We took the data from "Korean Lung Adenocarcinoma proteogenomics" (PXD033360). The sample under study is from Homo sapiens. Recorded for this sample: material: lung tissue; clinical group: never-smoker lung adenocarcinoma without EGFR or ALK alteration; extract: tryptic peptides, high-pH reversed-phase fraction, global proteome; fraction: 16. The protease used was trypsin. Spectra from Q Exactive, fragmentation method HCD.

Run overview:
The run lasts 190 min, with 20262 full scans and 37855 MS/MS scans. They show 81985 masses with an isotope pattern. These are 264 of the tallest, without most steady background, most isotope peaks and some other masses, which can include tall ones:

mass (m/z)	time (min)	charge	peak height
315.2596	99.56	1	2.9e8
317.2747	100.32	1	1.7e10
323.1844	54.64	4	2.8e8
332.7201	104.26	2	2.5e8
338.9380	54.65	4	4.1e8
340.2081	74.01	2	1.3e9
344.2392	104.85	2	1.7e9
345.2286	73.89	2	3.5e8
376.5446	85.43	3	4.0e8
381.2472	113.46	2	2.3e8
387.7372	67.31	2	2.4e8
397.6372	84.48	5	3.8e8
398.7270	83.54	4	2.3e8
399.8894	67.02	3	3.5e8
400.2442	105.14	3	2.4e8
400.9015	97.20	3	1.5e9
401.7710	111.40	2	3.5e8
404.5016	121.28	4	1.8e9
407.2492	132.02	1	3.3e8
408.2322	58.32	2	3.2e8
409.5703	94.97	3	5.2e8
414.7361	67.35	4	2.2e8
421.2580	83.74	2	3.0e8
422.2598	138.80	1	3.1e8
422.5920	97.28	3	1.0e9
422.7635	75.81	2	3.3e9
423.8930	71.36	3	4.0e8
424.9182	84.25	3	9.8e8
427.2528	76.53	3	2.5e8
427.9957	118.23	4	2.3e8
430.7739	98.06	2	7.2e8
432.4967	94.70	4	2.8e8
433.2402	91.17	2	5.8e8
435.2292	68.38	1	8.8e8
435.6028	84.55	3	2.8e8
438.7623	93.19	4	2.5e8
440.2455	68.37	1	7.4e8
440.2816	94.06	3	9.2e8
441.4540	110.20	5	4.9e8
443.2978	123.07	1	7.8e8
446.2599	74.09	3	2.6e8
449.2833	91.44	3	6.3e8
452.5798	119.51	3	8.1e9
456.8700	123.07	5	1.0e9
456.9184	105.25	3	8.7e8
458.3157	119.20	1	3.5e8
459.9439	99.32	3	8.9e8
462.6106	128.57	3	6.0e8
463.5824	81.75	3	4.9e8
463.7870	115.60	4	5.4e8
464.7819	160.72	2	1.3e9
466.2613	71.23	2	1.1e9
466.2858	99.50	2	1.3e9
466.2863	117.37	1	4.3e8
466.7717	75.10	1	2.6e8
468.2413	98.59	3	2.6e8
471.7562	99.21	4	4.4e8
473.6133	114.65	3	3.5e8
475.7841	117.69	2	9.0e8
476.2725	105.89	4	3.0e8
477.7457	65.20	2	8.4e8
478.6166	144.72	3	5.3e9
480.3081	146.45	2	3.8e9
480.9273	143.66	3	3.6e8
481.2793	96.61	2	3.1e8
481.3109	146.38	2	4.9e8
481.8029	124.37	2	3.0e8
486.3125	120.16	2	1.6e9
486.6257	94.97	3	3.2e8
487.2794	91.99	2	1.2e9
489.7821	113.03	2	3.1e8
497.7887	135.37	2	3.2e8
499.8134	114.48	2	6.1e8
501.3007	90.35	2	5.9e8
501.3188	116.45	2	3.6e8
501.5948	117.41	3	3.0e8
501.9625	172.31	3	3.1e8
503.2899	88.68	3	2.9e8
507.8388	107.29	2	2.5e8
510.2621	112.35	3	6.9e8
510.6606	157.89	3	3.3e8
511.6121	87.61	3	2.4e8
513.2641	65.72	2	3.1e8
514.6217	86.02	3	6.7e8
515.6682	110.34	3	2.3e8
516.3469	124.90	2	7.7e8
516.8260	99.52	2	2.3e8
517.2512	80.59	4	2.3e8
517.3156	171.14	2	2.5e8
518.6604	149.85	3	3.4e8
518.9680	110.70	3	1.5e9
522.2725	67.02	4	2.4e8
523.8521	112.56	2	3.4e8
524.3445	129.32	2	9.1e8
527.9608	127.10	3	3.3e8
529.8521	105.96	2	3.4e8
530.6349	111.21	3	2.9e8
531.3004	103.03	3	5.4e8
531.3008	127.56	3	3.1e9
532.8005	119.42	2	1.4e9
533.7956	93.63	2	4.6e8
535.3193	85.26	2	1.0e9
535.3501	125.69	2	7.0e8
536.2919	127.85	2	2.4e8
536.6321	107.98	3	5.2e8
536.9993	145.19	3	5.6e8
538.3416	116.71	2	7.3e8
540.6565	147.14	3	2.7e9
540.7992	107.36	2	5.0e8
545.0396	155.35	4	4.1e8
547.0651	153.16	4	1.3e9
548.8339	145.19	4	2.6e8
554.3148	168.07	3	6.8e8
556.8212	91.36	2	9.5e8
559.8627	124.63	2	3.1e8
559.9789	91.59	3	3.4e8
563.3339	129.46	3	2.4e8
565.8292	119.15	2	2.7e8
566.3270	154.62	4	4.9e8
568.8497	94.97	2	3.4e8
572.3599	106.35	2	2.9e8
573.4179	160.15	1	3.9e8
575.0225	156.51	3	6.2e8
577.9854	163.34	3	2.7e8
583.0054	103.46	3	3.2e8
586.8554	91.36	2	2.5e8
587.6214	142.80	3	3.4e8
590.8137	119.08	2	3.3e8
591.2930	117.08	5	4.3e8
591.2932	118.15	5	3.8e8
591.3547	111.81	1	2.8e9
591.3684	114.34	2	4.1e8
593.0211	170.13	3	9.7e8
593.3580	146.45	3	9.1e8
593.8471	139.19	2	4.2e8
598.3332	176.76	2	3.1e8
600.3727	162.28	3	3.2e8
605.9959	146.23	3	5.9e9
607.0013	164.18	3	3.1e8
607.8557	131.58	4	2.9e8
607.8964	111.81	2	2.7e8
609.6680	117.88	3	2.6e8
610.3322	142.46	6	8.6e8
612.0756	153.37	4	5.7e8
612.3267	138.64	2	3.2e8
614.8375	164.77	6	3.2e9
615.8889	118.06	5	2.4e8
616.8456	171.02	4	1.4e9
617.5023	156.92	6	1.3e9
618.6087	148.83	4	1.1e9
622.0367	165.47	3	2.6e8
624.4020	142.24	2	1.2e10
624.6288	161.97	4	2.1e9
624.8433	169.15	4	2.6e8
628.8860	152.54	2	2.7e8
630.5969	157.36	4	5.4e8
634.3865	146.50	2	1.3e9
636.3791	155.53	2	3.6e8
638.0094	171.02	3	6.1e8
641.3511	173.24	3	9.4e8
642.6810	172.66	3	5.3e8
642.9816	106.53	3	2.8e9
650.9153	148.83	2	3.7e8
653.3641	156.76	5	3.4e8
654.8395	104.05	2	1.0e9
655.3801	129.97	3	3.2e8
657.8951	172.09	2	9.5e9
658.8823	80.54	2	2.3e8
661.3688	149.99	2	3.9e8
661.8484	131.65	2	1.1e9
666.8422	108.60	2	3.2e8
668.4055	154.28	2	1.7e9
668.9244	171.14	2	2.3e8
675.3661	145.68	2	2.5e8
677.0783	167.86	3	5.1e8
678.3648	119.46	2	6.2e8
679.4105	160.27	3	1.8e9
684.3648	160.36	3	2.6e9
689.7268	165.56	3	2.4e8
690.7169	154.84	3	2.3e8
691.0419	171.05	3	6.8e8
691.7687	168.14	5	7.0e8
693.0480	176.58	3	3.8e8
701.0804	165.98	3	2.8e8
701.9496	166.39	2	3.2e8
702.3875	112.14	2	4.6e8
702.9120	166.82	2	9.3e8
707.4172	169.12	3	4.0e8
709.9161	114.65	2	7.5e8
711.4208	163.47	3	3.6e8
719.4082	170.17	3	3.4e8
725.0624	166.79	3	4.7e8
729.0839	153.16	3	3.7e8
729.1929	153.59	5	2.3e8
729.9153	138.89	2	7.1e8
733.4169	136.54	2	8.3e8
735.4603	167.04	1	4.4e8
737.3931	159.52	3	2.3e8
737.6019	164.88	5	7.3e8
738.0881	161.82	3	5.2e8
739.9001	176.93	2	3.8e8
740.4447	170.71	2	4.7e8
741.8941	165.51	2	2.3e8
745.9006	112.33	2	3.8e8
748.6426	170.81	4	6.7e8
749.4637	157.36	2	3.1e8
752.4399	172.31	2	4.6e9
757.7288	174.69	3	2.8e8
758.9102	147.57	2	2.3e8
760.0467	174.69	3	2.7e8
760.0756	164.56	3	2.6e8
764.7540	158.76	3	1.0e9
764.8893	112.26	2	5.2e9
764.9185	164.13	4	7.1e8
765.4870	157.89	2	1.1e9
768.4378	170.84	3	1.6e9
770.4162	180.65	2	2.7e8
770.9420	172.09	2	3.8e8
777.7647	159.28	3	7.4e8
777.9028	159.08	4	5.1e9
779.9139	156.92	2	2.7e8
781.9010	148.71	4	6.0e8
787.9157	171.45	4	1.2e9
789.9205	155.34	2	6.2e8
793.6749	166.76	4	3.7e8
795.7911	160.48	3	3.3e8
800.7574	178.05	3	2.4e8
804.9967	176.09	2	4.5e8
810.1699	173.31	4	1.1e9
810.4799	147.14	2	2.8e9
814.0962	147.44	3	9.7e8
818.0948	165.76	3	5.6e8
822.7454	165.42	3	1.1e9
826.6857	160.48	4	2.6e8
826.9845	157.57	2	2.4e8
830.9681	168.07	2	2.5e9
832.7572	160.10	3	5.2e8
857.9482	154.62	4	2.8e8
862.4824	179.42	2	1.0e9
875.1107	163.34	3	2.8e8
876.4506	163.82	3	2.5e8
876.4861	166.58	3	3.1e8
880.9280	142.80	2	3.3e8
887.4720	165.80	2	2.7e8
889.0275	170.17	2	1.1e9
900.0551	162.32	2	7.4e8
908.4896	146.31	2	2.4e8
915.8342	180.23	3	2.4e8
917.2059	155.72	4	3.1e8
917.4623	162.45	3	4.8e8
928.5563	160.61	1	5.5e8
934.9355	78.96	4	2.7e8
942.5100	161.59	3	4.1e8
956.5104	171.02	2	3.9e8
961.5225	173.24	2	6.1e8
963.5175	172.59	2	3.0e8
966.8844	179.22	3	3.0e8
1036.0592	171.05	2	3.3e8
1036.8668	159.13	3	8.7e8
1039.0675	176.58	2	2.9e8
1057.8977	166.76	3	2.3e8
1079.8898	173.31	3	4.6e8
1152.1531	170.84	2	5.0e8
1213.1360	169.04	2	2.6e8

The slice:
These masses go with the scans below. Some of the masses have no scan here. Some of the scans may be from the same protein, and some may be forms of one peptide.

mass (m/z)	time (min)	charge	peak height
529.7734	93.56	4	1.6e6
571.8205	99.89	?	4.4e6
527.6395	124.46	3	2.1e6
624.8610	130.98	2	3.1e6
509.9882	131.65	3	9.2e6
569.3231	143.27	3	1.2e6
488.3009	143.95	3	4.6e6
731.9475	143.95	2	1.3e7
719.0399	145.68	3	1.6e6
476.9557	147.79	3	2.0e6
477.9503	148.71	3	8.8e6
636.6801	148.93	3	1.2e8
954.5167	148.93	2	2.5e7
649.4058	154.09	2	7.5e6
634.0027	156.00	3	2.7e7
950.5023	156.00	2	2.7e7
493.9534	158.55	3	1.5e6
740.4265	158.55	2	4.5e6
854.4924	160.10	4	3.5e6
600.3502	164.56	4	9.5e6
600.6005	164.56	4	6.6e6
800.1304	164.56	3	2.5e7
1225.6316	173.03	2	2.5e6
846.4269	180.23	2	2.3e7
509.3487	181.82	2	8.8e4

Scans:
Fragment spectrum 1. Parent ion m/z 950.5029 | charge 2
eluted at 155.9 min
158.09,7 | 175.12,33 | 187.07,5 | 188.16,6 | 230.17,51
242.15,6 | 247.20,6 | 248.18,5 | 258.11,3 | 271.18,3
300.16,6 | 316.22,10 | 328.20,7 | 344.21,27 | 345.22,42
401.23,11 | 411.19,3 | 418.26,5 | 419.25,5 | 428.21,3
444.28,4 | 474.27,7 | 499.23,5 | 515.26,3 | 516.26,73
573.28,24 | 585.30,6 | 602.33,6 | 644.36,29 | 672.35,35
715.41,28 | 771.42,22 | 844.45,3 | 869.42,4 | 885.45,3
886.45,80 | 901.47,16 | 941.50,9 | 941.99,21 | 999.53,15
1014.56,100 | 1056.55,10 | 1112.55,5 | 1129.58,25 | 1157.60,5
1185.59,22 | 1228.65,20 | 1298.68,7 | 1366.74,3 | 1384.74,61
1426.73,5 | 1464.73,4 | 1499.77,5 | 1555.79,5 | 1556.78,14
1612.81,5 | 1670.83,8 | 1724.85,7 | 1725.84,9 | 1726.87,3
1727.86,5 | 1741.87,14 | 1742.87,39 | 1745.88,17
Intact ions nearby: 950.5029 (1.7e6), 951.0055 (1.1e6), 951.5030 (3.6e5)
Ions assigned:
1014.56 → y9
886.45 → b7
516.26 → b3
1384.74 → y13
230.17 → cleaved tag
345.22 → y3
672.35 → b5
175.12 → y1
644.36 → a5
715.41 → y6
344.21 → b1
1129.58 → y10
573.28 → b4
771.42 → b6
1185.59 → b10
941.99 → precursor-NH3++
1228.65 → y11
901.47 → y8
999.53 → b8
1556.78 → y15
401.23 → b2
1056.55 → b9
316.22 → a1
941.50 → precursor-H2O++
158.09 → y1-NH3
1298.68 → b11
328.20 → y3-NH3
474.27 → y4
242.15 → internal LQ
602.33 → y5
300.16 → internal IGE
585.30 → y5-NH3
1112.55 → y10-NH3
1157.60 → a10
1426.73 → b12
1499.77 → y14
1612.81 → b14
187.07 → internal GE
499.23 → b3-NH3
869.42 → b7-NH3
258.11 → internal QE
844.45 → y7
1366.74 → y13-H2O
428.21 → internal GELQ
271.18 → y2-NH3
Plausible peptides:
- (+229.16)-NGDGVVDIGELQEGLR: 99%
From: Mitochondrial adenyl nucleotide antiporter SLC25A24 (SLC25A24, Q6NUK1)

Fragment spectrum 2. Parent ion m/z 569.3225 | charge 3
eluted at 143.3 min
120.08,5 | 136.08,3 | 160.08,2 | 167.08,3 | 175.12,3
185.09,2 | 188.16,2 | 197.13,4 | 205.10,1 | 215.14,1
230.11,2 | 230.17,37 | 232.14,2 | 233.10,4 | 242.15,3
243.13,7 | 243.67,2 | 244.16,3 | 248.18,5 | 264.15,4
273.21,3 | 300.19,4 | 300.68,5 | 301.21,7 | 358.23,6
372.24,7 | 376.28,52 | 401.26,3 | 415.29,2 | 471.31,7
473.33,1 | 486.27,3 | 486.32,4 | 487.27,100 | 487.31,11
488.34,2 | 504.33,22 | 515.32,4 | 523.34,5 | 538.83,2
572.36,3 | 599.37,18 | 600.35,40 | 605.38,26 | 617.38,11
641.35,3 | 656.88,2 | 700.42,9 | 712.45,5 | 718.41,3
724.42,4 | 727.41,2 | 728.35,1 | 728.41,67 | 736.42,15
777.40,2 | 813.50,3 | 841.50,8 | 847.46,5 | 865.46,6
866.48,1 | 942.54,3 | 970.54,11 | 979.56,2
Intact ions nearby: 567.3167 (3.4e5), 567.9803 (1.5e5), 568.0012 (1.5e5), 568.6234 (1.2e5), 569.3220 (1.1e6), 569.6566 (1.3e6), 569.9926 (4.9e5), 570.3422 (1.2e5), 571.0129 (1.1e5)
Ions assigned:
487.27 → b3
728.41 → b5
376.28 → y1
600.35 → b4
230.17 → cleaved tag
605.38 → y3
504.33 → y2
736.42 → y4
487.31 → y2-NH3
970.54 → b7
700.42 → a5
841.50 → b6
372.24 → b2
301.21 → b1
243.13 → internal LE
865.46 → y5
847.46 → y5-H2O
233.10 → internal MT
486.32 → y2-H2O
242.15 → internal LQ
273.21 → a1
244.16 → y2-NH3++
572.36 → a4
813.50 → a6
718.41 → y4-H2O
942.54 → a7
230.11 → internal TQ
205.10 → internal MT-CO
215.14 → internal LE-CO
Plausible peptides:
- (+229.16)-AADLQLEMTQK(+229.16): 99%
From: Branched-chain-amino-acid aminotransferase, mitochondrial (BCAT2, O15382)

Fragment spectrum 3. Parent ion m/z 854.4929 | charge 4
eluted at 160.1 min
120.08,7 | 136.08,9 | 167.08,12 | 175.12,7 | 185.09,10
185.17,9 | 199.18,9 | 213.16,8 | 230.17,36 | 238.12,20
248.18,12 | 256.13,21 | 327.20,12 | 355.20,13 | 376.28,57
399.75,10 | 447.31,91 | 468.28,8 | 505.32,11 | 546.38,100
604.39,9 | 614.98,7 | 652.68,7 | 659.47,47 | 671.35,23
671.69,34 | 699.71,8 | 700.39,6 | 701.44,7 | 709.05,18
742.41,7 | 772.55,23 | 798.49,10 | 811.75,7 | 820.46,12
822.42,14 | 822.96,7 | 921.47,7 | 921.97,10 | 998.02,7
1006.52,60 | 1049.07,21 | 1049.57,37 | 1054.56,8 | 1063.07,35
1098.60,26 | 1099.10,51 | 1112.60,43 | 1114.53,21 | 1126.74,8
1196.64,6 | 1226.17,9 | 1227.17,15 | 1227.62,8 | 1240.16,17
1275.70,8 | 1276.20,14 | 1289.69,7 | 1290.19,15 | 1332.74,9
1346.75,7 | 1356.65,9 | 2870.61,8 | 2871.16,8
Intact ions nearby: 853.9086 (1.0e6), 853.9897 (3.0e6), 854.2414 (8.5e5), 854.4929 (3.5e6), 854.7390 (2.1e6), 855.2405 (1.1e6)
Ions assigned:
546.38 → y3
447.31 → y2
1006.52 → b7
376.28 → y1
659.47 → y4
230.17 → cleaved tag
772.55 → y5
256.13 → internal PSA
238.12 → internal PSA-H2O
355.20 → internal VPSA
468.28 → internal PSAVL
1126.74 → y9
120.08 → imm. F
Plausible peptides:
- (+229.16)-RAFSEADM(+15.99)ERPLQELGLVPSAVLIVAK(+229.16) picked at isotope +1: 75%
- (+229.16)-RAFSEADMERP(+15.99)LQELGLVPSAVLIVAK(+229.16) picked at isotope +1: 10%
The site of the modification is ambiguous.
From: UBX domain-containing protein 1 (UBXN1, Q04323)

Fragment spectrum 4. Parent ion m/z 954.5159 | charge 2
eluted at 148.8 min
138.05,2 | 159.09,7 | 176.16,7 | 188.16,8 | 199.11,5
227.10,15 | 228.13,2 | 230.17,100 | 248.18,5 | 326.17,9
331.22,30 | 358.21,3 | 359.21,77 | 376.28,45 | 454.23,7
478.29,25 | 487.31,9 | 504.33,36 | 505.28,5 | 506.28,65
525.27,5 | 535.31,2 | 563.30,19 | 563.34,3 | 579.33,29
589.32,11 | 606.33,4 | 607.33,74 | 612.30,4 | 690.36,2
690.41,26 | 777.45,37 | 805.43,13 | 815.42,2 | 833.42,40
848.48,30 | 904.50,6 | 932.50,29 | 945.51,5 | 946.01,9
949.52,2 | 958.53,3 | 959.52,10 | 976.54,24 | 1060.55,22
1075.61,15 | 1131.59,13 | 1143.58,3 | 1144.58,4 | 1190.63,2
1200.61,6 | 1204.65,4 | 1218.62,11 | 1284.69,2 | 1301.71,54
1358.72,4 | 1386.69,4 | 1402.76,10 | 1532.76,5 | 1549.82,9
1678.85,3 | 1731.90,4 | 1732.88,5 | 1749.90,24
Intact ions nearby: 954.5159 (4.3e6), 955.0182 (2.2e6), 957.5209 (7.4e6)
Ions assigned:
230.17 → cleaved tag
359.21 → b1
607.33 → b3
506.28 → b2
1301.71 → y9
376.28 → y1
833.42 → b5
777.45 → y4
504.33 → y2
331.22 → a1
848.48 → y5
932.50 → b6
579.33 → a3
690.41 → y3
478.29 → a2
976.54 → y6
1060.55 → b7
1075.61 → y7
227.10 → internal PE
805.43 → a5
1131.59 → b8
1218.62 → b9
589.32 → b3-H2O
1402.76 → y10
959.52 → y6-NH3
487.31 → y2-NH3
326.17 → internal PEV
946.01 → precursor-NH3++
1549.82 → y11
159.09 → imm. W
454.23 → internal PEVQ
904.50 → a6
1200.61 → b9-H2O
199.11 → internal TP
945.51 → precursor-H2O++
525.27 → internal PEVQA
1532.76 → b11
1204.65 → y8
612.30 → internal PEVQAS
1386.69 → b10-H2O
958.53 → y6-H2O
1190.63 → a9
228.13 → internal VQ
815.42 → b5-H2O
1284.69 → y9-NH3
Plausible peptides:
- (+229.16)-EFTPEVQASWQK(+229.16): 99%
From: Hemoglobin subunit gamma-1 (HBG1, P69891) (or a close relative)

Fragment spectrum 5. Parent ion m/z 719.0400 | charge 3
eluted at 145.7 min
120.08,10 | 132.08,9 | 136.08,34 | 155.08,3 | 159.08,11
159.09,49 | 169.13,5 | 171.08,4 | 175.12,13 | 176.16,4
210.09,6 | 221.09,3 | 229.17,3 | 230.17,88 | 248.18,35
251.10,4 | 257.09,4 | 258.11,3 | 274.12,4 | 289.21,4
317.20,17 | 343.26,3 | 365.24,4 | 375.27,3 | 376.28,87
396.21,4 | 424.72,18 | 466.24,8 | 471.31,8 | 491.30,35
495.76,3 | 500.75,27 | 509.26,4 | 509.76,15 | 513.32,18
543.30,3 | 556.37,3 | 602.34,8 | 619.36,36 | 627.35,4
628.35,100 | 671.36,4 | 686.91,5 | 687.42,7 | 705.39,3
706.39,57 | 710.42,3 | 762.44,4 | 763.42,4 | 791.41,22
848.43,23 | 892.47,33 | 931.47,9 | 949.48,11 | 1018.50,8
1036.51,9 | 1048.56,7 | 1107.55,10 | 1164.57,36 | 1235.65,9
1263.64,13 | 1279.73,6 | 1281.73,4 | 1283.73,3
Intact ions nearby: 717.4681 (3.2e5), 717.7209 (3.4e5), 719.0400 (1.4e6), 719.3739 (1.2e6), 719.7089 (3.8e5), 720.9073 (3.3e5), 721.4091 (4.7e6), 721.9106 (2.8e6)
Ions assigned:
628.35 → b4
230.17 → cleaved tag
376.28 → y1
706.39 → y4
159.09 → imm. W
619.36 → y3
1164.57 → b10
491.30 → y2
136.08 → imm. Y
892.47 → y5
848.43 → b6
791.41 → b5
513.32 → b3
317.20 → b1
1263.64 → b11
949.48 → b7
159.08 → internal GT
1107.55 → b9
1036.51 → b8
931.47 → b7-H2O
1235.65 → a11
602.34 → y3-NH3
1018.50 → b8-H2O
1048.56 → y7
274.12 → internal WS
763.42 → a5
289.21 → a1
221.09 → internal YG
Plausible peptides:
- (+229.16)-SPVDYGTSAGVWSQDK(+229.16): 99%
From: YTH domain-containing family protein 1 (YTHDF1, Q9BYJ9)

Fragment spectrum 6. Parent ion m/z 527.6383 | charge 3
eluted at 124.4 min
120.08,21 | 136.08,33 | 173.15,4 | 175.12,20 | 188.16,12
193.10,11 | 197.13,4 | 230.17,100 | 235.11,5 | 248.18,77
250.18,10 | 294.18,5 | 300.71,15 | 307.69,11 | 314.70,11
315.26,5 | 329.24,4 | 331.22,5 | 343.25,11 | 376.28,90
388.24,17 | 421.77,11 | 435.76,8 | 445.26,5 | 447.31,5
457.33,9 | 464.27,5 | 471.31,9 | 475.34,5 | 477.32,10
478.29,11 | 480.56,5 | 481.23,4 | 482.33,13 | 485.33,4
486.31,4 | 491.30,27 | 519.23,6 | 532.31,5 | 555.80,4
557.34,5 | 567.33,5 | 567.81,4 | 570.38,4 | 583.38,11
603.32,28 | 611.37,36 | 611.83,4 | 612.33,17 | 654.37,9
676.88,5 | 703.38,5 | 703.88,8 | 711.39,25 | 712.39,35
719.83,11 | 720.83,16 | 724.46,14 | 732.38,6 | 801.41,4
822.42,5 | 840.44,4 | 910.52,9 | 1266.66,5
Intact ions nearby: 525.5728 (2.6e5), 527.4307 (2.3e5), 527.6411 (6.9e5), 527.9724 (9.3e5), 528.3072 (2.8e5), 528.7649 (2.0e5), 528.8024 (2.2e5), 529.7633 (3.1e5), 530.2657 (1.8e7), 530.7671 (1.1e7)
Ions assigned:
230.17 → cleaved tag
376.28 → y1
611.37 → b3-NH3
136.08 → imm. Y
603.32 → b8++
491.30 → y2
711.39 → y4
724.46 → b4-NH3
482.33 → b2-NH3
314.70 → b3++
343.25 → b1
250.18 → b2++
654.37 → y3
910.52 → b6-NH3
435.76 → b5++
315.26 → a1
464.27 → b6++
822.42 → y5-H2O
840.44 → y5
Plausible peptides:
- (+229.16)-LRELEGYDK(+229.16): 99%
From: Leucine-rich repeat-containing protein 57 (LRRC57, Q8N9N7)

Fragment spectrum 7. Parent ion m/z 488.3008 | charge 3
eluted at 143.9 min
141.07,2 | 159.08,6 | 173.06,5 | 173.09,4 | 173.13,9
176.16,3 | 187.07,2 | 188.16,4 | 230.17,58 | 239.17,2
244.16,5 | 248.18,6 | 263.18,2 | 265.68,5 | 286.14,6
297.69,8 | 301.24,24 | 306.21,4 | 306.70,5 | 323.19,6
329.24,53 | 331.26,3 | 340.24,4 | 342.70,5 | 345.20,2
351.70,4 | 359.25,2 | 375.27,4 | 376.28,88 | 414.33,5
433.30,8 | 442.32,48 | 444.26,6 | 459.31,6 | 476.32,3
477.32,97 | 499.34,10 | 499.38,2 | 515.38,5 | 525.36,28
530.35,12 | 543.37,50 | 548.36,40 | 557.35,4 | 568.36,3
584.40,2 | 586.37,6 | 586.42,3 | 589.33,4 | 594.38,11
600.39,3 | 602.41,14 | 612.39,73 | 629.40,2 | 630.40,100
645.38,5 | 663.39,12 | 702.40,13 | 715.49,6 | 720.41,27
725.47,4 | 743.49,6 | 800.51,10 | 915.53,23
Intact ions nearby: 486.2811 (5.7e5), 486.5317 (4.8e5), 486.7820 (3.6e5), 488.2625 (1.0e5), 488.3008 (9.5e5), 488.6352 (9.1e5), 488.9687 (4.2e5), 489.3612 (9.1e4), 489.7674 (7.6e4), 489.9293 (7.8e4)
Ions assigned:
630.40 → b4
477.32 → y2
376.28 → y1
612.39 → b4-H2O
230.17 → cleaved tag
329.24 → b1
543.37 → b3
442.32 → b2
548.36 → y3
525.36 → b3-H2O
720.41 → y5
301.24 → a1
915.53 → b7
602.41 → a4
702.40 → y5-H2O
663.39 → y4
530.35 → y3-H2O
800.51 → b6
159.08 → internal DA-CO
459.31 → y2-H2O
715.49 → a5
743.49 → b5
286.14 → internal LGD
323.19 → y4-H2O++
414.33 → a2
173.06 → internal GD
265.68 → y3-H2O++
515.38 → a3
645.38 → y4-H2O
725.47 → b5-H2O
173.09 → internal AT
351.70 → y5-H2O++
239.17 → y2++
359.25 → y1-NH3
187.07 → internal DA
Plausible peptides:
- (+229.16)-VLTSLGDATK(+229.16): 99%
From: Hemoglobin subunit gamma-1 (HBG1, P69891) (or a close relative)

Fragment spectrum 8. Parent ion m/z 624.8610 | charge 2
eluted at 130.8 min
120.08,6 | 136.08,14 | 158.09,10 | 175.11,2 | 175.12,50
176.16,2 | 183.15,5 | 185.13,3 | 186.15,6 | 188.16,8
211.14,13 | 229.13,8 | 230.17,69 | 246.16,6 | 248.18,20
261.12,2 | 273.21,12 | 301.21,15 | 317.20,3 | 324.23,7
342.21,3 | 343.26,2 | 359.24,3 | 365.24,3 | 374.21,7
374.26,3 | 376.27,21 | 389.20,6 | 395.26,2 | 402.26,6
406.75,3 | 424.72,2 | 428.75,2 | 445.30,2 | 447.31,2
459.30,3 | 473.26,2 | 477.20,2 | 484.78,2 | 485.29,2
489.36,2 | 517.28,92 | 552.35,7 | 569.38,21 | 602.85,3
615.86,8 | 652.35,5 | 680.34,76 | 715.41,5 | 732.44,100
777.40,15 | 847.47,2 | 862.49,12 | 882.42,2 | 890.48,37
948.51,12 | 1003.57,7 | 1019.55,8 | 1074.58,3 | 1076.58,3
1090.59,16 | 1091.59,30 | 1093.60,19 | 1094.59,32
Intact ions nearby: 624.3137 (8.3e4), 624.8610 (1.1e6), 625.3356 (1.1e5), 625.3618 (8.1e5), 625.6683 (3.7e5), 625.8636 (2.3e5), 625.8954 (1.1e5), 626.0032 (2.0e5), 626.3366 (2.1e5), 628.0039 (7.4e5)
Ions assigned:
732.44 → y6
517.28 → b3
680.34 → b4
230.17 → cleaved tag
175.12 → y1
890.48 → b6
569.38 → y5
301.21 → b1
777.40 → b5
136.08 → imm. Y
211.14 → internal PL
273.21 → a1
862.49 → a6
948.51 → y8
158.09 → y1-NH3
615.86 → precursor-H2O++
229.13 → y2-NH3
1003.57 → b7
324.23 → internal PLI
374.21 → internal YPL
552.35 → y5-NH3
246.16 → y2
402.26 → b2
183.15 → internal PL-CO
715.41 → y6-NH3
652.35 → a4
342.21 → y3-NH3
374.26 → a2
185.13 → internal IA
359.24 → y3
395.26 → internal PLIA
261.12 → internal YP
477.20 → internal TDYP
847.47 → y7
Plausible peptides:
- (+229.16)-ATDYPLIAR: 99%
From: Ras association domain-containing protein 2 (RASSF2, P50749)

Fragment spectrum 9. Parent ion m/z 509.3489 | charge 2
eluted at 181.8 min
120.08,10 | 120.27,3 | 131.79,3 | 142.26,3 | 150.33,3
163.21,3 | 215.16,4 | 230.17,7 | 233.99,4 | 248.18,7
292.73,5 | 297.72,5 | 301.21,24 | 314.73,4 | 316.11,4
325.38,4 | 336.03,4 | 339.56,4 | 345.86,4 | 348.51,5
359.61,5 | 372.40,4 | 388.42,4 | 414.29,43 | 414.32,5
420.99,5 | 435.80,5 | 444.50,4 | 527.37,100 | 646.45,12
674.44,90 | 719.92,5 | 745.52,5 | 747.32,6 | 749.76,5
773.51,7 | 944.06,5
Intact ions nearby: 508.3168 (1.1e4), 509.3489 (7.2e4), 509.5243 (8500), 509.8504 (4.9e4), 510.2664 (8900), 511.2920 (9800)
Ions assigned:
527.37 → b3
674.44 → b4
414.29 → b2
301.21 → b1
646.45 → a4
120.08 → imm. F
773.51 → b5
230.17 → cleaved tag
745.52 → a5
Plausible peptides:
- (+229.16)-ALLFVIL: 50%
- (+229.16)-ALLFVLL: 30%
- none of these: 20%
I/L variants: identical fragment masses.
From: Branched-chain-amino-acid aminotransferase, mitochondrial (BCAT2, O15382) (or a close relative), if the peptide is right

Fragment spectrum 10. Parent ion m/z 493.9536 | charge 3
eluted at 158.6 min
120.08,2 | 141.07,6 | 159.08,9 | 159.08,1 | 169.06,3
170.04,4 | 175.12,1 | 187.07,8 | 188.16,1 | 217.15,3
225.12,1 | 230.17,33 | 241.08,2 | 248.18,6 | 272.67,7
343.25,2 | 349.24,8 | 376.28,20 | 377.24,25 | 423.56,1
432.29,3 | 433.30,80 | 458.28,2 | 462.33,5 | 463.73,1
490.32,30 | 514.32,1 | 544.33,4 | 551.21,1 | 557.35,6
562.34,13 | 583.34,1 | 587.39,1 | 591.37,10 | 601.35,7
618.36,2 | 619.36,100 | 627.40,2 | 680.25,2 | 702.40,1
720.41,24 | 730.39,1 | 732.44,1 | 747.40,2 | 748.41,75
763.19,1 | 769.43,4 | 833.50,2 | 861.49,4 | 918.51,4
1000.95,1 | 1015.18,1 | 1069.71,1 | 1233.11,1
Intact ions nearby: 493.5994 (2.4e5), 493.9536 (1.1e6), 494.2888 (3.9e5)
Ions assigned:
619.36 → b3
433.30 → y2
748.41 → b4
230.17 → cleaved tag
490.32 → b2
377.24 → b1
720.41 → a4
376.28 → y1
562.34 → y3
591.37 → a3
159.08 → internal GE-CO
349.24 → a1
187.07 → internal GE
601.35 → b3-H2O
272.67 → y3-H2O++
462.33 → a2
918.51 → b6
861.49 → b5
544.33 → y3-H2O
217.15 → y2++
169.06 → internal GE-H2O
833.50 → a5
120.08 → imm. F
730.39 → b4-H2O
732.44 → y5
Plausible peptides:
- (+229.16)-FLEELGEGK(+229.16): 99%
From: Double-stranded RNA-specific adenosine deaminase (ADAR, P55265)

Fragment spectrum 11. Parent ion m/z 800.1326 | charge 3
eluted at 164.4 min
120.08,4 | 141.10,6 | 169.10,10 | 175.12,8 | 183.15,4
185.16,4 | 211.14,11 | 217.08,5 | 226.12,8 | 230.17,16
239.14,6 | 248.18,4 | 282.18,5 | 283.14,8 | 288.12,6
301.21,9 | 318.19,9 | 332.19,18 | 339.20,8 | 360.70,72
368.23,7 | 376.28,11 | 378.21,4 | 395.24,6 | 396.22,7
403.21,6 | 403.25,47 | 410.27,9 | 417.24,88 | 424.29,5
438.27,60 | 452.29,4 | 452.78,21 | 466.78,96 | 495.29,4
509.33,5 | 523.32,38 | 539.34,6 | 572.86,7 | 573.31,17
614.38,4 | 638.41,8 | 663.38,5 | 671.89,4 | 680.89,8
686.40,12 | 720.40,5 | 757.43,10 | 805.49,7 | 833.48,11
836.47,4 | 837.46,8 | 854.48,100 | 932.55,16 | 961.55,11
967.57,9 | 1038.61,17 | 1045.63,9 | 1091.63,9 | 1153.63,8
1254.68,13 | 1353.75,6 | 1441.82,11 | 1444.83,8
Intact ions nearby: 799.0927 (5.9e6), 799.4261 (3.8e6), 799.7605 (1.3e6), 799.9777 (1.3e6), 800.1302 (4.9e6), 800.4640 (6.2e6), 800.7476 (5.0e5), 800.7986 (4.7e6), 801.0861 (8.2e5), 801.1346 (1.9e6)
Ions assigned:
854.48 → y9
466.78 → b7++
417.24 → b6++
360.70 → b5++
438.27 → b2
523.32 → b8++
332.19 → b4++
1038.61 → y11
573.31 → y6
230.17 → cleaved tag
932.55 → b7
1254.68 → y13
686.40 → y7
833.48 → b6
211.14 → internal IP
169.10 → internal PA
757.43 → y8
1045.63 → b8
301.21 → b1
967.57 → y10
410.27 → a2
837.46 → y9-NH3
339.20 → internal PALG
680.89 → b11++
283.14 → internal PQG
175.12 → y1
1153.63 → y12
226.12 → internal PQ
572.86 → b9++
805.49 → a6
396.22 → internal PQGL
1353.75 → y14
403.21 → y4
288.12 → internal TDA
141.10 → internal PA-CO
720.40 → b5
663.38 → b4
282.18 → internal AIP
217.08 → internal TD
614.38 → b10-H2O++
452.29 → internal PALGL
495.29 → internal PQGLV
671.89 → b11-H2O++
183.15 → internal IP-CO
Plausible peptides:
- (+229.16)-AHPQGLVLVTDAIPALGLGNGR: 99%
From: N-acetylglucosamine-6-phosphate deacetylase (AMDHD2, Q9Y303)

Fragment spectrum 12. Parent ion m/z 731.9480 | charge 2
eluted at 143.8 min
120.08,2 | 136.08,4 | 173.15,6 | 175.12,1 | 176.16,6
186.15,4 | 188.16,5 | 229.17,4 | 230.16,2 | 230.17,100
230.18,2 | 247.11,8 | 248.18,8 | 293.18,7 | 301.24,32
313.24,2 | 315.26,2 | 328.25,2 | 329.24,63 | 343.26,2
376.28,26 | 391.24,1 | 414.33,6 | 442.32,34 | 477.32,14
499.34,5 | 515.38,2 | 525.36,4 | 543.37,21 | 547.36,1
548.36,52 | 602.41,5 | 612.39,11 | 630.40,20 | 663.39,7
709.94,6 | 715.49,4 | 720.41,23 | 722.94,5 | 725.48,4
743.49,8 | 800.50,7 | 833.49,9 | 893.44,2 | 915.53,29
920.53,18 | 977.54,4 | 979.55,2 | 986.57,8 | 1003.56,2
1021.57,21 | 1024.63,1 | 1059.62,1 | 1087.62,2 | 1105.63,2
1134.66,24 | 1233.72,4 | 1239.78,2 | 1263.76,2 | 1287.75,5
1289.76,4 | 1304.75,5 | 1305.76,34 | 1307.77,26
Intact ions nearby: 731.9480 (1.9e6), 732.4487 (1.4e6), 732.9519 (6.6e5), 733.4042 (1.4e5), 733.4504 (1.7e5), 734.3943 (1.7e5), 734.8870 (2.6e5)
Same neutral mass as scan 7, in a different charge state and at about the same time. Recurring here: that scan's b5, b6, b7, y1, y2, y3, y4 and y5.
Ions assigned:
230.17 → cleaved tag
329.24 → b1
548.36 → y3
442.32 → b2
301.24 → a1
915.53 → b7
376.28 → y1
1134.66 → y9
720.41 → y5
1021.57 → y8
543.37 → b3
630.40 → b4
920.53 → y7
477.32 → y2
612.39 → b4-H2O
833.49 → y6
743.49 → b5
986.57 → b8
663.39 → y4
800.50 → b6
414.33 → a2
602.41 → a4
722.94 → precursor-H2O++
725.48 → b5-H2O
525.36 → b3-H2O
715.49 → a5
515.38 → a3
1087.62 → b9
1003.56 → y8-H2O
1059.62 → a9
Plausible peptides:
- (+229.16)-VLTSLGDATK(+229.16): 99%
From: Hemoglobin subunit gamma-1 (HBG1, P69891) (or a close relative)

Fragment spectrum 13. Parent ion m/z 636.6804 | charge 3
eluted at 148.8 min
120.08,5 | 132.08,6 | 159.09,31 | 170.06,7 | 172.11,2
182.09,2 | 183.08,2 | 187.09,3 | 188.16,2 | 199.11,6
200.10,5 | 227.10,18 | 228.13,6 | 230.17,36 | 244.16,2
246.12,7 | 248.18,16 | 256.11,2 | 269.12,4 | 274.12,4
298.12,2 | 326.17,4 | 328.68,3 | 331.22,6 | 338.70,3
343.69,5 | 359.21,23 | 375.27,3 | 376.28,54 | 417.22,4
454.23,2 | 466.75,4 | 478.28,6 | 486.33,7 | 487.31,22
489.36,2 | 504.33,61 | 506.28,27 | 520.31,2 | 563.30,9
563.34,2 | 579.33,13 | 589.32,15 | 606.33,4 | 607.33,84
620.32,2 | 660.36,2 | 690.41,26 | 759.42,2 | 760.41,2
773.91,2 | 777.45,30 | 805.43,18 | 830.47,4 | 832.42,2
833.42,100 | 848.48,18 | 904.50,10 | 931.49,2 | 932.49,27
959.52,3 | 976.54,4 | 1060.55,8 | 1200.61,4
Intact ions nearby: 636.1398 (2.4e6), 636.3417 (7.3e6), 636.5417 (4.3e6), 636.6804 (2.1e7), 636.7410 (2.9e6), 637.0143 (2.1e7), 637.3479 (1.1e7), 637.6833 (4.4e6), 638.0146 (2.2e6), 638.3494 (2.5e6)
The same neutral mass as scan 4, in a different charge state and at about the same time. The peaks in common include scan 4's b6, b7, y1, y2, y3, y4, y5 and y6.
Ions assigned:
833.42 → b5
607.33 → b3
504.33 → y2
376.28 → y1
230.17 → cleaved tag
159.09 → imm. W
777.45 → y4
932.49 → b6
506.28 → b2
690.41 → y3
359.21 → b1
487.31 → y2-NH3
805.43 → a5
227.10 → internal PE
848.48 → y5
589.32 → b3-H2O
579.33 → a3
904.50 → a6
1060.55 → b7
486.33 → y2-H2O
246.12 → internal SW-CO
478.28 → a2
228.13 → internal VQ
199.11 → internal TP
331.22 → a1
200.10 → internal QA
120.08 → imm. F
1200.61 → b9-H2O
274.12 → internal SW
830.47 → y5-H2O
976.54 → y6
326.17 → internal PEV
959.52 → y6-NH3
454.23 → internal PEVQ
256.11 → internal SW-H2O
760.41 → y4-NH3
172.11 → internal QA-CO
244.16 → y2-NH3++
Plausible peptides:
- (+229.16)-EFTPEVQASWQK(+229.16): 99%
From: Hemoglobin subunit gamma-1 (HBG1, P69891) (or a close relative)

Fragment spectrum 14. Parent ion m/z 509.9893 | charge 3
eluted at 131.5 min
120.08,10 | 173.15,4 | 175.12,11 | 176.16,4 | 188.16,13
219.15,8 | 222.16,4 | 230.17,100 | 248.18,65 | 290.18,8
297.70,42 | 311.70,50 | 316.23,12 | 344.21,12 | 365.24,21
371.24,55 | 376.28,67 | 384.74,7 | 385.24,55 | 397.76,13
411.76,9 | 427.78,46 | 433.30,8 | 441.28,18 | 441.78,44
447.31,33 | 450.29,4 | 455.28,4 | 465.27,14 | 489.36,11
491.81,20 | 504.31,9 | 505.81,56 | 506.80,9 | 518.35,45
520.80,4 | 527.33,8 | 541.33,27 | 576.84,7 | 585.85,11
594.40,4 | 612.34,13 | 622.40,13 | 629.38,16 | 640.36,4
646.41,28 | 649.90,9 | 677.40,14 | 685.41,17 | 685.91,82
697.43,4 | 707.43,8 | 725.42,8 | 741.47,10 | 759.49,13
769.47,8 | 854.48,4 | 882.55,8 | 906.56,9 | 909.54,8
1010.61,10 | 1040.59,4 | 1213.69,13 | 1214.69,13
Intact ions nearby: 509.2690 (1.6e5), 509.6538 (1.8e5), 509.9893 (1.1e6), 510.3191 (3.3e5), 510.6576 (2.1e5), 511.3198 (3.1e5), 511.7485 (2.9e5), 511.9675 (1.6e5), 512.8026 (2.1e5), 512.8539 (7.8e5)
Ions assigned:
230.17 → cleaved tag
376.28 → y1
505.81 → b7++
385.24 → b5++
518.35 → y3
441.78 → b6++
447.31 → y2
646.41 → y4
541.33 → b8++
629.38 → y4-NH3
759.49 → y5
585.85 → y9++
741.47 → a5
1010.61 → b7
504.31 → precursor-NH3+++
882.55 → b6
769.47 → b5
576.84 → b9++
455.28 → b2
Plausible peptides:
- (+229.16)-QPRSALQAAK(+229.16): 90%
From: Phospholipid-transporting ATPase ABCA3 (ABCA3, Q99758)

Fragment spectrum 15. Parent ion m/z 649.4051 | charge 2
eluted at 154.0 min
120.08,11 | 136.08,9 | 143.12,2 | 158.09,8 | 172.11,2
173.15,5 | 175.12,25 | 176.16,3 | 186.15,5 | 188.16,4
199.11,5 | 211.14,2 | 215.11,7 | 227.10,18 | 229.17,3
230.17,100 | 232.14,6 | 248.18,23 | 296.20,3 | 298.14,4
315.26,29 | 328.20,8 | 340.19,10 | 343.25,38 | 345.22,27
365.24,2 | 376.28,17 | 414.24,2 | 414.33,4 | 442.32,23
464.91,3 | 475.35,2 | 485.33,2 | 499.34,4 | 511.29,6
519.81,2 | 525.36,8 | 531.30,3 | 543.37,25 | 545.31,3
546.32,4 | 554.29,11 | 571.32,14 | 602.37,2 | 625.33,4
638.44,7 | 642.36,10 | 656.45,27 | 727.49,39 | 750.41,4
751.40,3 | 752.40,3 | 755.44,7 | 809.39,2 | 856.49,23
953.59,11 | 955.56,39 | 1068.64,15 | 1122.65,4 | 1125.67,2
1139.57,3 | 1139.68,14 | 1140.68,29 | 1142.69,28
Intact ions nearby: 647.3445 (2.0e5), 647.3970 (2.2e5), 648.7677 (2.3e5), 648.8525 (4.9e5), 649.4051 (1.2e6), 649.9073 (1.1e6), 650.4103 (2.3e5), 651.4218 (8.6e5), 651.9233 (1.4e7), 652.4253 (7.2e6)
Ions assigned:
230.17 → cleaved tag
955.56 → y9
727.49 → b5
343.25 → b1
315.26 → a1
656.45 → b4
345.22 → y3
543.37 → b3
175.12 → y1
442.32 → b2
856.49 → y8
227.10 → internal PE
571.32 → y5
953.59 → b7
554.29 → y5-NH3
340.19 → internal PEL
642.36 → y6
525.36 → b3-H2O
328.20 → y3-NH3
158.09 → y1-NH3
755.44 → y7
638.44 → b4-H2O
215.11 → y2-NH3
232.14 → y2
199.11 → internal PE-CO
298.14 → internal APE
414.33 → a2
625.33 → y6-NH3
Plausible peptides:
- (+229.16)-IVTLAPELGR: 99%
From: N-acetylglucosamine-6-phosphate deacetylase (AMDHD2, Q9Y303)

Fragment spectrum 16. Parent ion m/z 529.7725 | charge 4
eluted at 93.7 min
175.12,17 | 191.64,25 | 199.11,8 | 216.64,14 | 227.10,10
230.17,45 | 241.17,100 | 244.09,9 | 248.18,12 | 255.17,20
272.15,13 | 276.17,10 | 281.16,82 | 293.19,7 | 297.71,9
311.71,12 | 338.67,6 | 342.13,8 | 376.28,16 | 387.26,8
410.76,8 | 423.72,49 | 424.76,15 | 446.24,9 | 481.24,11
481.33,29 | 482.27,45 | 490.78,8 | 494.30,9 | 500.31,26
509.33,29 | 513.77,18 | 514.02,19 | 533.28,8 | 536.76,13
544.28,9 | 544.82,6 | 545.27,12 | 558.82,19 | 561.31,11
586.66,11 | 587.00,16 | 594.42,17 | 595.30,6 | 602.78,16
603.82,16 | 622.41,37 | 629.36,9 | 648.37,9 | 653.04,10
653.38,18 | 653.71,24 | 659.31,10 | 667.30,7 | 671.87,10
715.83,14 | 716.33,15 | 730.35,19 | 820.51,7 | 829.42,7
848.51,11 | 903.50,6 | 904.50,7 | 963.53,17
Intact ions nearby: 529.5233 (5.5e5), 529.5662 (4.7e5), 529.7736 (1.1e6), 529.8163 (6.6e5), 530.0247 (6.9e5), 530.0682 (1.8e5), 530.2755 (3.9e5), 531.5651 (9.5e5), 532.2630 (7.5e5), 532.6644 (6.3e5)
Ions assigned:
281.16 → y4++
423.72 → y7++
230.17 → cleaved tag
622.41 → b4-CH4SO
509.33 → b3-CH4SO
514.02 → precursor-CH4SO++++ 13C
730.35 → y6-NH3
513.77 → precursor-CH4SO++++
175.12 → y1
963.53 → b7-CH4SO
602.78 → y10++
716.33 → y12++ 13C
216.64 → y3++
715.83 → y12++
272.15 → y4-H2O++
536.76 → y9-NH3++
545.27 → y9++
481.24 → y8++
848.51 → b6-CH4SO
561.31 → y4
659.31 → y5-NH3
276.17 → y2
544.28 → y4-NH3
342.13 → internal PED
667.30 → y11++
829.42 → y7-NH3
338.67 → y5++
Plausible peptides:
- (+229.16)-M(+15.99)PVLPEDQDVADERTR: 90%
From: Phospholipid-transporting ATPase ABCA3 (ABCA3, Q99758)

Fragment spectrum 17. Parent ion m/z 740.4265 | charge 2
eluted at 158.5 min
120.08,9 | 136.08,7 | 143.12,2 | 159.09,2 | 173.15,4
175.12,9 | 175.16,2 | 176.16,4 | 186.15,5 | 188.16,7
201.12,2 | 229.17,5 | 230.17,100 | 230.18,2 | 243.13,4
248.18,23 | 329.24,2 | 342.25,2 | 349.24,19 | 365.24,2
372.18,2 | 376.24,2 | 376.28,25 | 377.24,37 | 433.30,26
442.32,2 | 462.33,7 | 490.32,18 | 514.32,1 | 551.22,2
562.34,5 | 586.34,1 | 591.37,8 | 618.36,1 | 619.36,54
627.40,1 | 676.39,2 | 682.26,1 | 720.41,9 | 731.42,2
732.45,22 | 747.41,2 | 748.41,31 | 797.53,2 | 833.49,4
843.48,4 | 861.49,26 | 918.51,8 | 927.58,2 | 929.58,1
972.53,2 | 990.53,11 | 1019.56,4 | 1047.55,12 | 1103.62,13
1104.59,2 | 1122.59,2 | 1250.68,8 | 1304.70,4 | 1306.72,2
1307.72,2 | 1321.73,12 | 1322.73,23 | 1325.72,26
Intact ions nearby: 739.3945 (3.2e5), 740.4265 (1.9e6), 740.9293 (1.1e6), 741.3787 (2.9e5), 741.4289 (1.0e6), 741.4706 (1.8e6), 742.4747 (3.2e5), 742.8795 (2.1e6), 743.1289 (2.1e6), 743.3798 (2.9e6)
The same neutral mass as scan 10, at another charge and at about the same time. Shared peaks include that scan's b3, b4, b5, b6, y1, y2, y3 and y5.
Ions assigned:
230.17 → cleaved tag
619.36 → b3
377.24 → b1
748.41 → b4
433.30 → y2
861.49 → b5
376.28 → y1
732.45 → y5
349.24 → a1
490.32 → b2
1103.62 → y8
1047.55 → b7
990.53 → y7
120.08 → imm. F
720.41 → a4
918.51 → b6
591.37 → a3
462.33 → a2
562.34 → y3
833.49 → a5
243.13 → internal LE
843.48 → b5-H2O
1019.56 → a7
731.42 → precursor-H2O++
972.53 → y7-H2O
372.18 → internal LEE
Plausible peptides:
- (+229.16)-FLEELGEGK(+229.16): 99%
From: Double-stranded RNA-specific adenosine deaminase (ADAR, P55265)

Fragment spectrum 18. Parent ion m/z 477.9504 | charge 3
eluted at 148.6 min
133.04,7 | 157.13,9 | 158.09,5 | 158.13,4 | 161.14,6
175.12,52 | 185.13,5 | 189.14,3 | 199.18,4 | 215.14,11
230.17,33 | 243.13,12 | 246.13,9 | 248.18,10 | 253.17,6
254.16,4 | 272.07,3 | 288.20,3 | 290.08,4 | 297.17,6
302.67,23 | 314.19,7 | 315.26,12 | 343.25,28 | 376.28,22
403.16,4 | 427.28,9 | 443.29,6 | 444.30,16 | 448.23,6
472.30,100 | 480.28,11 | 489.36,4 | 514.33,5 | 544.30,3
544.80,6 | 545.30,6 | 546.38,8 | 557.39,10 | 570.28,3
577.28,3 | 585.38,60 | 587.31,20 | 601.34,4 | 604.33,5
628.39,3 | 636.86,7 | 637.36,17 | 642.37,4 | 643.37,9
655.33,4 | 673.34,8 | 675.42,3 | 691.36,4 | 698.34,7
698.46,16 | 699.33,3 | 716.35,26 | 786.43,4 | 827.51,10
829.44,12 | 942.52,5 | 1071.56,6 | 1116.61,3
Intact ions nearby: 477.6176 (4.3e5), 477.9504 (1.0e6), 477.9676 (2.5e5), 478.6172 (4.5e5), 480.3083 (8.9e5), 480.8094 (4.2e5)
Ions assigned:
472.30 → b2
585.38 → b3
175.12 → y1
230.17 → cleaved tag
343.25 → b1
716.35 → y5-NH3
302.67 → y4++
587.31 → y4-NH3
698.46 → b4
444.30 → y3
315.26 → a1
243.13 → internal EL
829.44 → y6-NH3
215.14 → internal EL-CO
480.28 → y7++
557.39 → a3
827.51 → b5
427.28 → y3-NH3
314.19 → y2-NH3
133.04 → imm. C(cam)
545.30 → y8++ 13C
1071.56 → y8-NH3
544.80 → y8++
942.52 → y7-NH3
158.09 → y1-NH3
604.33 → y4
290.08 → internal EC(+57.02)
403.16 → internal LEC(+57.02)
272.07 → internal EC(+57.02)-H2O
Plausible peptides:
- (+229.16)-LELLEC(+57.02)IRR picked at isotope +1: 99%
From: Branched-chain-amino-acid aminotransferase, mitochondrial (BCAT2, O15382)

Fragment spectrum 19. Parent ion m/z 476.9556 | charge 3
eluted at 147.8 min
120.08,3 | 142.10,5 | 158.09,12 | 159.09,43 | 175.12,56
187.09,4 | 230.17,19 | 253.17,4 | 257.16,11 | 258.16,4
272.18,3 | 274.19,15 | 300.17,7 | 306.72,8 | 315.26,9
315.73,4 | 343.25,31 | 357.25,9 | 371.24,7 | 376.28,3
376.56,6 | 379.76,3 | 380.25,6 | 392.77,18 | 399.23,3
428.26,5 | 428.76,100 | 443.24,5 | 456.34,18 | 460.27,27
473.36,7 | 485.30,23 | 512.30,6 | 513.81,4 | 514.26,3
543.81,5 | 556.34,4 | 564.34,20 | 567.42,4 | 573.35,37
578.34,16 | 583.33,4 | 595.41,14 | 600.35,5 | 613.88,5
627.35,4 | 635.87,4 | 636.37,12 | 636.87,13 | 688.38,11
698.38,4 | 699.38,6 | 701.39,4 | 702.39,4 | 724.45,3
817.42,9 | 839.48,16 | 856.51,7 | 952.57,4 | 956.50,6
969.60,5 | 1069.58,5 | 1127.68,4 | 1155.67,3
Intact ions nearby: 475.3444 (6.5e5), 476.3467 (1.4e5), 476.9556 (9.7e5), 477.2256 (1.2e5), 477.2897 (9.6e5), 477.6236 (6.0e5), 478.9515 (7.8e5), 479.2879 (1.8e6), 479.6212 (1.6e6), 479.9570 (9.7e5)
Ions assigned:
428.76 → b5++
175.12 → y1
159.09 → imm. W
573.35 → y4
343.25 → b1
460.27 → y3
485.30 → b6++
230.17 → cleaved tag
456.34 → b2
839.48 → b5-NH3
578.34 → b7++
274.19 → y2
595.41 → b3-NH3
158.09 → y1-NH3
688.38 → y5
257.16 → y2-NH3
315.26 → a1
817.42 → y6
306.72 → b3++
371.24 → b4++
856.51 → b5
300.17 → internal LW
956.50 → y7-NH3
1069.58 → y8-NH3
543.81 → y8++
969.60 → b6
443.24 → y3-NH3
952.57 → b6-NH3
1127.68 → a7
399.23 → internal LRE
272.18 → internal LW-CO
724.45 → b4-NH3
514.26 → internal LRED
1155.67 → b7
Plausible peptides:
- (+229.16)-LLREDLWVR: 99%
From: N-acetylglucosamine-6-phosphate deacetylase (AMDHD2, Q9Y303)

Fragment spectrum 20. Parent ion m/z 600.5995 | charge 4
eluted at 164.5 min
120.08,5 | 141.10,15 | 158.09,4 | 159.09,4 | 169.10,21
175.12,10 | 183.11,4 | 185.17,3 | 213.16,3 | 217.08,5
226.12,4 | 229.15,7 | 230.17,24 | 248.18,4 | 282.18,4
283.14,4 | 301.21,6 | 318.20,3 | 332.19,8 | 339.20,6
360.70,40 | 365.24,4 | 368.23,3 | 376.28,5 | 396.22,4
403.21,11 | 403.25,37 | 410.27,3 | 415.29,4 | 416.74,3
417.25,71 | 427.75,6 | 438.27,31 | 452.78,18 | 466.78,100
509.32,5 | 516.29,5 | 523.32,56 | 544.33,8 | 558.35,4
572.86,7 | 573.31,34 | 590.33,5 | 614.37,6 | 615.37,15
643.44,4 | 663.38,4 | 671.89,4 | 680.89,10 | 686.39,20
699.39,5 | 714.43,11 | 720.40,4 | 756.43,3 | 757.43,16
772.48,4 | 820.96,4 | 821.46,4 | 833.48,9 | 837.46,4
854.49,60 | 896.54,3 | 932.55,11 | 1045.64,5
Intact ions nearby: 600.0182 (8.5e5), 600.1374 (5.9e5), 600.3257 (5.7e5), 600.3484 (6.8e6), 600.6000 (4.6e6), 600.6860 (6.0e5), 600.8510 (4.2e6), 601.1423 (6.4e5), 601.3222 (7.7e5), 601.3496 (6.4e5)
Ions assigned:
466.78 → b7++
417.25 → b6++
854.49 → y9
523.32 → b8++
360.70 → b5++
573.31 → y6
438.27 → b2
230.17 → cleaved tag
169.10 → internal PA
686.39 → y7
757.43 → y8
141.10 → internal PA-CO
403.21 → y4
932.55 → b7
175.12 → y1
680.89 → b11++
833.48 → b6
332.19 → b4++
572.86 → b9++
339.20 → internal PALG
614.37 → b10-H2O++
301.21 → b1
427.75 → y9++
516.29 → y5
217.08 → internal TD
1045.64 → b8
282.18 → internal AIP
837.46 → y9-NH3
396.22 → internal PQGL
158.09 → y1-NH3
671.89 → b11-H2O++
283.14 → internal PQG
663.38 → b4
720.40 → b5
226.12 → internal PQ
185.17 → internal LV-CO
213.16 → internal LV
410.27 → a2
Plausible peptides:
- (+229.16)-AHPQGLVLVTDAIPALGLGNGR picked at isotope +1: 99%
From: N-acetylglucosamine-6-phosphate deacetylase (AMDHD2, Q9Y303)

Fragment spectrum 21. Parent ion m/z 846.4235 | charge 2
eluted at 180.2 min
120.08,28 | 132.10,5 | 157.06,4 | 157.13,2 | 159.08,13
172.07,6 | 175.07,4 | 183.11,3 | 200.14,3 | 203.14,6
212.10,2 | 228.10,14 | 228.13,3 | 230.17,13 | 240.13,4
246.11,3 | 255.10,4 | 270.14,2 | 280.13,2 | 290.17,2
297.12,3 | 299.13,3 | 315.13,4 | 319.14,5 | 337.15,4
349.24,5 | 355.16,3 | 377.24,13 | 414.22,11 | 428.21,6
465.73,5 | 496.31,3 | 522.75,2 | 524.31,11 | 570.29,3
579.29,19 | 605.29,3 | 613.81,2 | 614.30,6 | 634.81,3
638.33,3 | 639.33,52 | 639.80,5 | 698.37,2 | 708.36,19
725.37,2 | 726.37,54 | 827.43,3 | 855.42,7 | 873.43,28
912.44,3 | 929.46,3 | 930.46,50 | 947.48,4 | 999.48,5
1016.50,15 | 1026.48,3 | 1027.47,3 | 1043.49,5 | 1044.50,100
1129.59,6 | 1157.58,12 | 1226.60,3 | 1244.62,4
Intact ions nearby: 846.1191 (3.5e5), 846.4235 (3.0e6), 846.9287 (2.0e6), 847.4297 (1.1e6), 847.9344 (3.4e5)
Ions assigned:
1044.50 → b7
726.37 → b4
639.33 → b3
930.46 → b6
873.43 → b5
120.08 → imm. F
708.36 → b4-H2O
1016.50 → a7
228.10 → internal SSA-H2O
377.24 → b1
159.08 → internal SA
230.17 → cleaved tag
1157.58 → b8
524.31 → b2
855.42 → b5-H2O
203.14 → y2
1129.59 → a8
172.07 → internal GN
132.10 → y1
349.24 → a1
319.14 → internal FGN
1244.62 → b9
175.07 → internal SS
157.06 → internal SS-H2O
1027.47 → b7-NH3
912.44 → b6-H2O
1226.60 → b9-H2O
246.11 → internal SSA
1026.48 → b7-H2O
228.13 → internal NL
496.31 → a2
200.14 → internal NL-CO
698.37 → a4
290.17 → y3
Plausible peptides:
- (+229.16)-FFDSFGNLSSASAI: 99%
From: Hemoglobin subunit gamma-1 (HBG1, P69891) (or a close relative)

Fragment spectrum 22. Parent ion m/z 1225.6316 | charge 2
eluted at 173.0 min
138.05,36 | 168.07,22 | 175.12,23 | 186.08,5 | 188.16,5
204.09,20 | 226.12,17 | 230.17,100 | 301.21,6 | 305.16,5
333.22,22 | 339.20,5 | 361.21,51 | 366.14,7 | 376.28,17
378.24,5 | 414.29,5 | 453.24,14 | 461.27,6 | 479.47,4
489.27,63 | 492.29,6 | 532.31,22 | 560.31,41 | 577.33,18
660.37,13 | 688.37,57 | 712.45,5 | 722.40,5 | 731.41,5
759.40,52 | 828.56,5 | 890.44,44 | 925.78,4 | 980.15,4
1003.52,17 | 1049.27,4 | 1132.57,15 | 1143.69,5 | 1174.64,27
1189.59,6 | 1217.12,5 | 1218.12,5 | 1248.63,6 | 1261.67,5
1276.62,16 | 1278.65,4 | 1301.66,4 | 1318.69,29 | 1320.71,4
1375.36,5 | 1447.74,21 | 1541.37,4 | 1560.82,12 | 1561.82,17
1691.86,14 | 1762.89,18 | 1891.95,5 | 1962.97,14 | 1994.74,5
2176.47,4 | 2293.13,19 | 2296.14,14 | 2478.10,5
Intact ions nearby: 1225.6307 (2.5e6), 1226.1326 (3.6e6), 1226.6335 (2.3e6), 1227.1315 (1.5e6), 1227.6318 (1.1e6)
Ions assigned:
230.17 → cleaved tag
489.27 → b2
688.37 → b4
759.40 → b5
361.21 → b1
890.44 → b6
560.31 → b3
1318.69 → y12
1174.64 → y10
175.12 → y1
333.22 → a1
532.31 → a3
1447.74 → y13
1762.89 → y16
1561.82 → y14 13C
1003.52 → b7
226.12 → internal PQ
1276.62 → b10
1132.57 → b8
1691.86 → y15
453.24 → internal PQLN
660.37 → a4
1560.82 → y14
492.29 → y4
1189.59 → b9
461.27 → a2
1248.63 → a10
722.40 → y6
1217.12 → precursor-NH3++
731.41 → a5
1261.67 → y11
305.16 → y2-NH3
339.20 → internal PQL
1301.66 → y12-NH3
Plausible peptides:
- (+229.16)-MQAQAMLEGSPQLNMVGLFR: 99%
From: Mitochondrial adenyl nucleotide antiporter SLC25A24 (SLC25A24, Q6NUK1)

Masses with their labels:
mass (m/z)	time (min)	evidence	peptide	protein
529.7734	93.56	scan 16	(+229.16)-M(+15.99)PVLPEDQDVADERTR	ABCA3
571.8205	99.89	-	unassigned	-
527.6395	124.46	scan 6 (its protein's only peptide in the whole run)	(+229.16)-LRELEGYDK(+229.16)	LRRC57 (rests on one peptide)
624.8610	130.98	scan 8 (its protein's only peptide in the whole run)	(+229.16)-ATDYPLIAR	RASSF2 (rests on one peptide)
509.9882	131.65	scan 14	(+229.16)-QPRSALQAAK(+229.16)	ABCA3
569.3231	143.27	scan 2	(+229.16)-AADLQLEMTQK(+229.16)	BCAT2
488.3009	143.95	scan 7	(+229.16)-VLTSLGDATK(+229.16)	HBG1 (or a close relative)
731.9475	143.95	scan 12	(+229.16)-VLTSLGDATK(+229.16)	HBG1 (or a close relative)
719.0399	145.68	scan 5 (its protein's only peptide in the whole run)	(+229.16)-SPVDYGTSAGVWSQDK(+229.16)	YTHDF1 (rests on one peptide)
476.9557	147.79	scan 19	(+229.16)-LLREDLWVR	AMDHD2
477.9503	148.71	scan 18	(+229.16)-LELLEC(+57.02)IRR picked at isotope +1	BCAT2
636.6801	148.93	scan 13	(+229.16)-EFTPEVQASWQK(+229.16)	HBG1 (or a close relative)
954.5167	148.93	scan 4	(+229.16)-EFTPEVQASWQK(+229.16)	HBG1 (or a close relative)
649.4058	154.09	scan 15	(+229.16)-IVTLAPELGR	AMDHD2
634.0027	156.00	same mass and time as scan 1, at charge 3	(+229.16)-NGDGVVDIGELQEGLR	SLC25A24
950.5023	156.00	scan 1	(+229.16)-NGDGVVDIGELQEGLR	SLC25A24
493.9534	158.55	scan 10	(+229.16)-FLEELGEGK(+229.16)	ADAR
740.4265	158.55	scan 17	(+229.16)-FLEELGEGK(+229.16)	ADAR
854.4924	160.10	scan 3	(+229.16)-RAFSEADM(+15.99)ERPLQELGLVPSAVLIVAK(+229.16) picked at isotope +1 (site uncertain)	UBXN1
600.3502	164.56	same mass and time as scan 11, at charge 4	(+229.16)-AHPQGLVLVTDAIPALGLGNGR	AMDHD2
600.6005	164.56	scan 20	(+229.16)-AHPQGLVLVTDAIPALGLGNGR picked at isotope +1	AMDHD2
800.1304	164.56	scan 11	(+229.16)-AHPQGLVLVTDAIPALGLGNGR	AMDHD2
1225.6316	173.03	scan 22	(+229.16)-MQAQAMLEGSPQLNMVGLFR	SLC25A24
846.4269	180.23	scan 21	(+229.16)-FFDSFGNLSSASAI	HBG1 (or a close relative)
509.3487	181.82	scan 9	(+229.16)-ALLFVIL (uncertain)	BCAT2 (or a close relative), if the peptide is right

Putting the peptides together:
- Scans 1 and 22: 2 peptides of Mitochondrial adenyl nucleotide antiporter SLC25A24 (SLC25A24, Q6NUK1). These scans cover residues 34-49 and 413-432 of its 477 residues.
- Scans 2 and 18: 2 peptides of Branched-chain-amino-acid aminotransferase, mitochondrial (BCAT2, O15382). These scans cover residues 34-44 and 142-150 of its 392 residues. Scan 9 may belong here too.
- Scans 4, 7, 12, 13 and 21: 3 peptides of Hemoglobin subunit gamma-1 (HBG1, P69891). These scans cover residues 42-55, 68-77 and 122-133 of its 147 residues. 2 of the peptides could also come from a close relative.
- Scans 11, 15, 19 and 20: 3 peptides of N-acetylglucosamine-6-phosphate deacetylase (AMDHD2, Q9Y303). These scans cover residues 26-34, 183-192 and 284-305 of its 409 residues.
- Scans 14 and 16: 2 peptides of Phospholipid-transporting ATPase ABCA3 (ABCA3, Q99758). These scans cover residues 1079-1088 and 1352-1367 of its 1704 residues.